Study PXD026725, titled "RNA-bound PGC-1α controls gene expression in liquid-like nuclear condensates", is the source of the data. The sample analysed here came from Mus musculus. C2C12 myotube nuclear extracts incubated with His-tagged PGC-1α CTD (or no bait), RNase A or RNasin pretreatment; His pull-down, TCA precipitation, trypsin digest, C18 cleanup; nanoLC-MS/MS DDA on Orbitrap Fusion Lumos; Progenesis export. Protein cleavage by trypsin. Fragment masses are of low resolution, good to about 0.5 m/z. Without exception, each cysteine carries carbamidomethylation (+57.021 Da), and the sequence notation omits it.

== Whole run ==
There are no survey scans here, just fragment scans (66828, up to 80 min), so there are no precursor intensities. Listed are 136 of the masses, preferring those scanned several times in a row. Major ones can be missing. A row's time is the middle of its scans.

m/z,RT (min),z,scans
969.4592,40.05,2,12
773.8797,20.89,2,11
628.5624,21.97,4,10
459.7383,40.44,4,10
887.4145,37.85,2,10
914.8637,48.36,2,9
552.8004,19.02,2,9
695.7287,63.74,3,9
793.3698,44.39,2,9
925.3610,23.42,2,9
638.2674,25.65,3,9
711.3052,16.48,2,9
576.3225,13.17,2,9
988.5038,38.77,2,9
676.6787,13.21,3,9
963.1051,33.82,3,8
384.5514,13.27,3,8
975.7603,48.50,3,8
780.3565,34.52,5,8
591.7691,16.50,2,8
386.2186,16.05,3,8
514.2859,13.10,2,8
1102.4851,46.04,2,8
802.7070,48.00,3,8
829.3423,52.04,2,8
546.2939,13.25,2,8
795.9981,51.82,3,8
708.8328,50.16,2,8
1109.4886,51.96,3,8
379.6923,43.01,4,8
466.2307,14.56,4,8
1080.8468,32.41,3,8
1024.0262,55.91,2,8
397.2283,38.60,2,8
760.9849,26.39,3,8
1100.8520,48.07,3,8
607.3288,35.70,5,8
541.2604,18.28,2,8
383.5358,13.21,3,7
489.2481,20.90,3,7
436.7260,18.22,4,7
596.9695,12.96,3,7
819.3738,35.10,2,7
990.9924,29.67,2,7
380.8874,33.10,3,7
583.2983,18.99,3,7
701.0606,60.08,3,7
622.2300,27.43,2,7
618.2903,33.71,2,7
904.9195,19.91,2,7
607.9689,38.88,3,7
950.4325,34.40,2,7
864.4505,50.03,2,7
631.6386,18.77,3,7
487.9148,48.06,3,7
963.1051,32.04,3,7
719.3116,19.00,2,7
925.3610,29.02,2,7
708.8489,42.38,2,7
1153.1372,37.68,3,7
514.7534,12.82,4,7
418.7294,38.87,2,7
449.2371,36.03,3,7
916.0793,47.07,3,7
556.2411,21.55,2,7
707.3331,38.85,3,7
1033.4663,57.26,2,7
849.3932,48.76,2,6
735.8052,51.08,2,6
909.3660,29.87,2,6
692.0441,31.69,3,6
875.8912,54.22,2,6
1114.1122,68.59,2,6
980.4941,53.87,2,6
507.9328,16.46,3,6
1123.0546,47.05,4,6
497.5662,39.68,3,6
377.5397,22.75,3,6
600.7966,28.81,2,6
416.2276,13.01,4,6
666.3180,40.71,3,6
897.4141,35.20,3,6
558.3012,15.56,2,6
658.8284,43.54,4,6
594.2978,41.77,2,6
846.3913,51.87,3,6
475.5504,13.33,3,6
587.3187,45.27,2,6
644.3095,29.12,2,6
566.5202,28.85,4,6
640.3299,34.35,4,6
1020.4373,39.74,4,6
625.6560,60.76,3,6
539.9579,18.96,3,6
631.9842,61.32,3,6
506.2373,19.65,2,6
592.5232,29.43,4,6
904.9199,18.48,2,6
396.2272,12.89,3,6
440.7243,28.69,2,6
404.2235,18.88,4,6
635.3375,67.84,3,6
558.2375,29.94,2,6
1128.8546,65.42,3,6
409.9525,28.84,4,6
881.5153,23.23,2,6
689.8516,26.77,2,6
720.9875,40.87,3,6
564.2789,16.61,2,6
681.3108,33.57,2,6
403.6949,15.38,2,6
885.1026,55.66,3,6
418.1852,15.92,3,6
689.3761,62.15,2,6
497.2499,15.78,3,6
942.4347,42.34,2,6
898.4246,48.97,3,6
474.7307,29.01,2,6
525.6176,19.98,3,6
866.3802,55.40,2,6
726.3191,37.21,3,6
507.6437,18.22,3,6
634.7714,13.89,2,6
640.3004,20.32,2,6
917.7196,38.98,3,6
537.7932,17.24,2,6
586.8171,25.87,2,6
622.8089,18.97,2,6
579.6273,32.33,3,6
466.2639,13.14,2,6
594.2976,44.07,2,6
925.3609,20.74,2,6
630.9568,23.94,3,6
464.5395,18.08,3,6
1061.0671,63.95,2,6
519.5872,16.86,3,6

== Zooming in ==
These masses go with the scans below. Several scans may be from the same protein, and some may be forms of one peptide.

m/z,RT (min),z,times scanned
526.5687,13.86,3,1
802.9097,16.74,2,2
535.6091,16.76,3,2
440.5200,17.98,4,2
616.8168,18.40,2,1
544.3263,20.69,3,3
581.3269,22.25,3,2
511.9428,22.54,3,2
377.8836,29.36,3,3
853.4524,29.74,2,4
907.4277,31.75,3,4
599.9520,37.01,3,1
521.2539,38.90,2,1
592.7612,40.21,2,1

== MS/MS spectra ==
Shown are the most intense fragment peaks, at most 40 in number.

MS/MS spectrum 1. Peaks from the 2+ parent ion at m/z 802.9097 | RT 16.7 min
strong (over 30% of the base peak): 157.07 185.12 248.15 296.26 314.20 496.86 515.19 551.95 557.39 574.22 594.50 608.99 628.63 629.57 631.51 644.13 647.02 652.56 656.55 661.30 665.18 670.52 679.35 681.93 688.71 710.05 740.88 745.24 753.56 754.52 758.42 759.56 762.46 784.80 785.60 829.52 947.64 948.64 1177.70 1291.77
Assigned peaks: 248.15 y2 +TK, 762.46 y7, 947.64 y9 +GK, 1177.70 y11 +TE, 1291.77 y12 +N, 759.56 y14²⁺ +PE, 185.12 b2 +SP, 314.20 b3 +E, 296.26 b3-H2O, 157.07 a2, 948.64 y9 M+1
Suggested sequence: SPENTEGKDGTKLTK
P(correct): 0.99
Protein: High mobility group nucleosome-binding domain-containing protein 3 (Hmgn3, Q9DCB1)

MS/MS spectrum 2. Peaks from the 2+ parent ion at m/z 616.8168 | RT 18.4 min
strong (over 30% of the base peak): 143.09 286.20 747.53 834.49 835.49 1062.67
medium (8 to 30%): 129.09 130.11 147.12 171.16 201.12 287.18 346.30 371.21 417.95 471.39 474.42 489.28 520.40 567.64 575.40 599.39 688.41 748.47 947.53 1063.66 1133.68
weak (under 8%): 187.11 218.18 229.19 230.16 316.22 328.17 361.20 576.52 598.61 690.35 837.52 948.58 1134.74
Assigned peaks: no assignments
Suggested sequence: unknown

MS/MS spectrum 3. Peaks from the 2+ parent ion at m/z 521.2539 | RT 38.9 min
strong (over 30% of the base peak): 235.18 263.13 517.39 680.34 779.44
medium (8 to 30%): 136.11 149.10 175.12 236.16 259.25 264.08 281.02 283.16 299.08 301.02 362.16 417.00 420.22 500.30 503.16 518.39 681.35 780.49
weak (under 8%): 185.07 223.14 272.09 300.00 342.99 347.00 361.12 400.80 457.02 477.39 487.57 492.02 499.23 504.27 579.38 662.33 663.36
Assigned peaks: 175.12 y1 +R, 420.22 y4 +SSA, 517.39 y5 +P, 259.25 y5²⁺, 680.34 y6 +Y, 779.44 y7 +V, 263.13 b2 +DF, 362.16 b3 +V, 499.23 y5-H2O, 500.30 y5-NH3, 662.33 y6-H2O, 663.36 y6-NH3, 235.18 a2, 136.11 Imm-Y, 518.39 y5 M+1, 681.35 y6 M+1, 780.49 y7 M+1
Suggested sequence: DFVYPSSAR
P(correct): 0.99
Protein: Vinexin (Sorbs3, Q9R1Z8)

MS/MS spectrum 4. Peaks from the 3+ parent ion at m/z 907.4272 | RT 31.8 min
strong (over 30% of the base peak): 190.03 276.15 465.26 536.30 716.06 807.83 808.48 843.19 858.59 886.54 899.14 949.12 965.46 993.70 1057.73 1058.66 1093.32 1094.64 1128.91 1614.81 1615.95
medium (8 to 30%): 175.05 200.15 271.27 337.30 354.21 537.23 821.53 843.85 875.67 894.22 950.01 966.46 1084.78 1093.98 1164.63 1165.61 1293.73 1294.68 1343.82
Assigned peaks: 175.05 y1 +R, 821.53 y8, 965.46 y10 +GS, 1164.63 y12 +AK, 1293.73 y13 +E, 716.06 y14²⁺ +H, 1614.81 y16 +PS, 807.83 y16²⁺, 858.59 y17²⁺ +T, 894.22 y18²⁺ +A, 993.70 y20²⁺ +AQ, 1057.73 y22²⁺ +GA, 1093.32 y23²⁺ +A, 1128.91 y24²⁺ +A, 190.03 b1 +[Acetyl]-M[Oxidation], 337.30 b2 +F, 465.26 b3 +Q, 536.30 b4 +A, 949.12 y19-H2O²⁺, 1084.78 y23-NH3²⁺, 537.23 b4 M+1, 966.46 y10 M+1, 1165.61 y12 M+1, 1615.95 y16 M+1
Suggested sequence: [Acetyl]-M[Oxidation]FQAAGAAQATPSHEAKGSSGSSTVQR
P(correct): 0.99
Protein: LIM domain-containing protein 2 (Limd2, Q8BGB5)

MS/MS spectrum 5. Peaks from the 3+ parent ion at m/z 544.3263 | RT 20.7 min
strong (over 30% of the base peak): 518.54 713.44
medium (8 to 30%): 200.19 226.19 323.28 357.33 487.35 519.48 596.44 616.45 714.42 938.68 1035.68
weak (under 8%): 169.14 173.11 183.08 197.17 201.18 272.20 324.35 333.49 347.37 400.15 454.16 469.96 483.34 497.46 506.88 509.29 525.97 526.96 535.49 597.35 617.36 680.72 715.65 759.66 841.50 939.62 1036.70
Assigned peaks: 487.35 y4, 713.44 y6 +PE, 357.33 y6²⁺, 841.50 y7 +K, 938.68 y8 +P, 469.96 y8²⁺, 1035.68 y9 +P, 518.54 y9²⁺, 759.66 y14²⁺, 497.46 b5, 596.44 b6 +V, 347.37 b7²⁺ +P, 183.08 b2-H2O, 173.11 a2, 597.35 b6 M+1, 714.42 y6 M+1, 939.62 y8 M+1, 1036.70 y9 M+1
Suggested sequence: LSAKPVPPKPESKPR
P(correct): 0.99
Protein: High mobility group nucleosome-binding domain-containing protein 3 (Hmgn3, Q9DCB1)

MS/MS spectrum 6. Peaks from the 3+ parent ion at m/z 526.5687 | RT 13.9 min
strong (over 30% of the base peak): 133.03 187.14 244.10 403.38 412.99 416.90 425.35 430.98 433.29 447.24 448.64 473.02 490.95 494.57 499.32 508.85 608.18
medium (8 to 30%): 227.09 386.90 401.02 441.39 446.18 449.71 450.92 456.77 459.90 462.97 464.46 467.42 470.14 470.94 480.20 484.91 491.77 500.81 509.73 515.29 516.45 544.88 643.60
Assigned peaks: 133.03 y1 +N, 450.92 b8²⁺, 608.18 b11²⁺ +EEG, 386.90 b6²⁺ or b10³⁺, 515.29 b4 or b9²⁺
Suggested sequence: KEEKQEAGEEGTEN
P(correct): 0.90
Protein: a variant or close relative of High mobility group nucleosome-binding domain-containing protein 3 (Hmgn3, Q9DCB1)

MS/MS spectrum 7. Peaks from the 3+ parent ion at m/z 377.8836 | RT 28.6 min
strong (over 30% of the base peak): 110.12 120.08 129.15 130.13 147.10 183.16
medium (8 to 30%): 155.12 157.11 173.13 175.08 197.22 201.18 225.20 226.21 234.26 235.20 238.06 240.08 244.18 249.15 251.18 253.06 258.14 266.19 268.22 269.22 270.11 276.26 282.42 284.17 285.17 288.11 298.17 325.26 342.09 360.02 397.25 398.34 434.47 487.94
Assigned peaks: no assignments
Suggested sequence: no confident match

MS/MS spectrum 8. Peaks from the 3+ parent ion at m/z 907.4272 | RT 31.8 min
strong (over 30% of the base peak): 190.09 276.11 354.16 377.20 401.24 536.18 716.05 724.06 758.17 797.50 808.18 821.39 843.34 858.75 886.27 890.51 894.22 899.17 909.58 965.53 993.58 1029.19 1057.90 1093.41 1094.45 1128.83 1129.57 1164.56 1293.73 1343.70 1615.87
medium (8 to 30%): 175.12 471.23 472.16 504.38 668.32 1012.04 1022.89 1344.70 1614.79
The same precursor as scan 4 and at about the same time. The peaks in common include that scan's y14²⁺, y16, y16²⁺, y17²⁺, y18²⁺, y20²⁺, y22²⁺ and y24²⁺.
Assigned peaks: 175.12 y1 +R, 821.39 y8, 965.53 y10 +GS, 1164.56 y12 +AK, 1293.73 y13 +E, 716.05 y14²⁺ +H, 1614.79 y16 +PS, 808.18 y16²⁺, 858.75 y17²⁺ +T, 894.22 y18²⁺ +A, 993.58 y20²⁺ +AQ, 1029.19 y21²⁺ +A, 1057.90 y22²⁺ +G, 1128.83 y24²⁺ +AA, 190.09 b1 +[Acetyl]-M[Oxidation], 536.18 b4 +FQA, 1022.89 b21²⁺, 1093.41 y11 or y23²⁺
Suggested sequence: [Acetyl]-M[Oxidation]FQAAGAAQATPSHEAKGSSGSSTVQR
P(correct): 0.99
Protein: LIM domain-containing protein 2 (Limd2, Q8BGB5)

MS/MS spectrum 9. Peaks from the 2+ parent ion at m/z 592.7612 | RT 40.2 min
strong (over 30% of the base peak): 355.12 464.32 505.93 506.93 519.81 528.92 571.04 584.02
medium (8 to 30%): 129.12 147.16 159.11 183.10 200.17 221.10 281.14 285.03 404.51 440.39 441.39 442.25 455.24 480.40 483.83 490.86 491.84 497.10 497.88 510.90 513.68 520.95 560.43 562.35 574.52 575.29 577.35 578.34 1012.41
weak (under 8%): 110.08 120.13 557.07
Assigned peaks: no assignments
Suggested sequence: not identified

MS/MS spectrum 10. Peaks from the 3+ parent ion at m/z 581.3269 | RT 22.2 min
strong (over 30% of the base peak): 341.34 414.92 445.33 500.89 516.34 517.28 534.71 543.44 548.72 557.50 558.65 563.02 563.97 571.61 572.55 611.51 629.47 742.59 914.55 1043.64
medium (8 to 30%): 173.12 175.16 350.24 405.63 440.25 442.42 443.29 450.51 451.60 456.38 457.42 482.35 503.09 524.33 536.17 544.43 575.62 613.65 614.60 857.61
Assigned peaks: no assignments
Suggested sequence: no peptide assigned

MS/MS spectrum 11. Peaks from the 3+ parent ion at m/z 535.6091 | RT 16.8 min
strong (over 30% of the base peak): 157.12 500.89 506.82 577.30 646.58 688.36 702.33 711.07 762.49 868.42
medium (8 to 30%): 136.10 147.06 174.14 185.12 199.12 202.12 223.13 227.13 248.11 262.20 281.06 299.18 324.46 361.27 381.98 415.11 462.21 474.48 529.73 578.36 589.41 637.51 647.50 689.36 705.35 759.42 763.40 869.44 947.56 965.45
The same neutral mass as scan 1, in a different charge state and at about the same time. Shared peaks include that scan's b2, y2, y7, y9 and y14²⁺.
Assigned peaks: 147.06 y1 +K, 248.11 y2 +T, 361.27 y3 +L, 324.46 y6²⁺ +GTK, 762.49 y7 +D, 381.98 y7²⁺, 947.56 y9 +GK, 589.41 y11²⁺ +TE, 646.58 y12²⁺ +N, 711.07 y13²⁺ +E, 759.42 y14²⁺ +P, 506.82 y14³⁺, 185.12 b2 +SP, 637.51 y12-H2O²⁺, 157.12 a2, 474.48 y9²⁺ or y13³⁺, 763.40 y7 M+1
Suggested sequence: SPENTEGKDGTKLTK
P(correct): 0.99
Protein: High mobility group nucleosome-binding domain-containing protein 3 (Hmgn3, Q9DCB1)

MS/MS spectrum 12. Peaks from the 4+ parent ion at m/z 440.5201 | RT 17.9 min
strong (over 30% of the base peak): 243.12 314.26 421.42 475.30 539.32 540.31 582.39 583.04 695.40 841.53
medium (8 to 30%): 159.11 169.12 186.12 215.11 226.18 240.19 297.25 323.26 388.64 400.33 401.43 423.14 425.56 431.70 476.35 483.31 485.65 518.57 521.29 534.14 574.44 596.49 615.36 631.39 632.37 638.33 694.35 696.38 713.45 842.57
Relative to scan 5, this peptide measures about 128.09 Da heavier. Recurring here: that scan's b6. Shifted by that mass, divided by the ion's charge: that scan's y4 to 615.36 (y5 here), y6 to 841.53 (y7 here), y6²⁺ to 421.42 (y7²⁺ here), y8²⁺ to 534.14 (y9²⁺ here), y9²⁺ to 582.39 (y10²⁺ here).
Assigned peaks: 615.36 y5, 841.53 y7 +PE, 421.42 y7²⁺, 485.65 y8²⁺ +K, 534.14 y9²⁺ +P, 582.39 y10²⁺ +P, 596.49 b6, 400.33 y3 or b4, 842.57 y7 M+1
Suggested sequence: LSAKPVPPKPESKPRK
P(correct): 0.90
Protein: High mobility group nucleosome-binding domain-containing protein 3 (Hmgn3, Q9DCB1)

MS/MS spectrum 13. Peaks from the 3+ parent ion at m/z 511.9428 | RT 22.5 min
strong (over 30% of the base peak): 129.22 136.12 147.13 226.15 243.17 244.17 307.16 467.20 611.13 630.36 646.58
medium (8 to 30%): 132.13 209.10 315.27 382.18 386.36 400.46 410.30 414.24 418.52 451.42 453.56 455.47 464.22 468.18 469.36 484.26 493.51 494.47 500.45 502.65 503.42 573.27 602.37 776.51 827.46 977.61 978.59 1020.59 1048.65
Assigned peaks: 147.13 y1 +K, 244.17 y2 +P, 315.27 y3 +A, 386.36 y4 +A, 307.16 y6²⁺ +VQ, 484.26 y9²⁺ +QPE, 611.13 y11²⁺ +PR, 646.58 y12²⁺ +A, 243.17 b2 +NQ, 1020.59 b9, 129.22 y1-H2O, 226.15 b2-NH3 or y2-H2O
Suggested sequence: NQAPRQPEVQAAPK
P(correct): 0.99
Protein: Coiled-coil domain-containing protein 137 (Ccdc137, Q8R0K4)

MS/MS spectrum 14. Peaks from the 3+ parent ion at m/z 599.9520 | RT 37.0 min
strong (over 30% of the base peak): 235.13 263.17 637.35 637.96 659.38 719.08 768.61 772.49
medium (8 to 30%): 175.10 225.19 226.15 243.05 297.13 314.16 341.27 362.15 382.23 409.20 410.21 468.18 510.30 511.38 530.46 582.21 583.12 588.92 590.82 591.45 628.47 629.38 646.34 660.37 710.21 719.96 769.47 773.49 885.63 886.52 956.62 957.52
Against scan 3, this peptide measures about 756.34 Da heavier. Shared peaks include scan 3's b2, b3 and y1. Shifted by that mass, divided by the ion's charge: that scan's y5²⁺ to 637.35 (y12²⁺ here).
Assigned peaks: 175.10 y1 +R, 646.34 y6, 588.92 y11²⁺, 637.35 y12²⁺ +P, 719.08 y13²⁺ +Y, 768.61 y14²⁺ +V, 263.17 b2 +DF, 362.15 b3 +V, 235.13 a2, 628.47 y12-H2O²⁺ or y6-H2O
Suggested sequence: DFVYPSSAREPSASER
P(correct): 0.90
Protein: Vinexin (Sorbs3, Q9R1Z8)

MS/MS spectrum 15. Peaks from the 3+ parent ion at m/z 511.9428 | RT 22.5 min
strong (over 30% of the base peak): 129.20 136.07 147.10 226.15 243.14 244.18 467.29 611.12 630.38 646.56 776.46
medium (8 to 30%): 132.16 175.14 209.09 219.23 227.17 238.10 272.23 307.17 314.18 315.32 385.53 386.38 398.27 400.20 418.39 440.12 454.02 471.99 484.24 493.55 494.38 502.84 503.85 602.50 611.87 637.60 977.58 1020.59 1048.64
The same precursor as scan 13 and at about the same time. Shared peaks include that scan's y1, y2, y3, y4, y6²⁺, y9²⁺, y11²⁺ and y12²⁺.
Assigned peaks: 147.10 y1 +K, 244.18 y2 +P, 315.32 y3 +A, 386.38 y4 +A, 307.17 y6²⁺ +VQ, 484.24 y9²⁺ +QPE, 611.12 y11²⁺ +PR, 646.56 y12²⁺ +A, 243.14 b2 +NQ, 314.18 b3 +A, 1020.59 b9, 129.20 y1-H2O, 226.15 y2-H2O or b2-NH3
Suggested sequence: NQAPRQPEVQAAPK
P(correct): 0.99
Protein: Coiled-coil domain-containing protein 137 (Ccdc137, Q8R0K4)

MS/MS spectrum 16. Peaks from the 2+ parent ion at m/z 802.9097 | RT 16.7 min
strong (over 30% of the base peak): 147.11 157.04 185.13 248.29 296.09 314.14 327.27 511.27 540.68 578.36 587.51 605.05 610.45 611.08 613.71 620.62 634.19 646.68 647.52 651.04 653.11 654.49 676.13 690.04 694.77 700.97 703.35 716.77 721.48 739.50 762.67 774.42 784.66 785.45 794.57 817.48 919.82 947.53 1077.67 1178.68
Same precursor as scan 1 and at about the same time. Recurring here: that scan's b2, b3, y2, y7 and y9.
Assigned peaks: 147.11 y1 +K, 248.29 y2 +T, 762.67 y7, 947.53 y9 +GK, 646.68 y12²⁺ +NTE, 185.13 b2 +SP, 314.14 b3 +E, 296.09 b3-H2O, 511.27 b5-H2O, 157.04 a2
Suggested sequence: SPENTEGKDGTKLTK
P(correct): 0.99
Protein: High mobility group nucleosome-binding domain-containing protein 3 (Hmgn3, Q9DCB1)

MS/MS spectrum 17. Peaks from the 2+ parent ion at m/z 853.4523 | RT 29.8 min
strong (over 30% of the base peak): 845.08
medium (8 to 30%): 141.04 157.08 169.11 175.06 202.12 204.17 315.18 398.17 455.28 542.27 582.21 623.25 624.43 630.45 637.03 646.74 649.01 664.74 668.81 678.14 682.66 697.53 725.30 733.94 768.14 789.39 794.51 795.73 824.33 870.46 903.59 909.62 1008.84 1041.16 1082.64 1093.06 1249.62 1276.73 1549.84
Assigned peaks: 175.06 y1 +R, 1082.64 y10, 1549.84 y14, 624.43 b5, 1276.73 b11, 157.08 y1-H2O, 315.18 y3-H2O
Suggested sequence: RPLEQPGLEQQPSAR
P(correct): 0.90
Protein: Vinexin (Sorbs3, Q9R1Z8)

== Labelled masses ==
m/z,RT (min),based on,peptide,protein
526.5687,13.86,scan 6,KEEKQEAGEEGTEN,a variant or close relative of Hmgn3
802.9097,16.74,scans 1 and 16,SPENTEGKDGTKLTK,Hmgn3
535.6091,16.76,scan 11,SPENTEGKDGTKLTK,Hmgn3
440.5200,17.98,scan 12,LSAKPVPPKPESKPRK,Hmgn3
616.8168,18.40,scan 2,unlabelled,-
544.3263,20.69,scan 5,LSAKPVPPKPESKPR,Hmgn3
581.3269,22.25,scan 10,unlabelled,-
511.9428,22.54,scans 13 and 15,NQAPRQPEVQAAPK,Ccdc137
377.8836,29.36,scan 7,unlabelled,-
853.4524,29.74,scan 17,RPLEQPGLEQQPSAR,Sorbs3
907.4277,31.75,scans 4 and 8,[Acetyl]-M[Oxidation]FQAAGAAQATPSHEAKGSSGSSTVQR,Limd2
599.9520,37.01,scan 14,DFVYPSSAREPSASER,Sorbs3
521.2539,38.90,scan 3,DFVYPSSAR,Sorbs3
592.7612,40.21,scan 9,unlabelled,-

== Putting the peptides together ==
- Scans 1, 5, 6, 11, 12 and 16: 4 peptides of High mobility group nucleosome-binding domain-containing protein 3 (Hmgn3, Q9DCB1) or of its close relatives.
- Scans 3, 14 and 17: 3 peptides of Vinexin (Sorbs3, Q9R1Z8). These scans cover residues 366-380 and 419-434 of its 733 residues.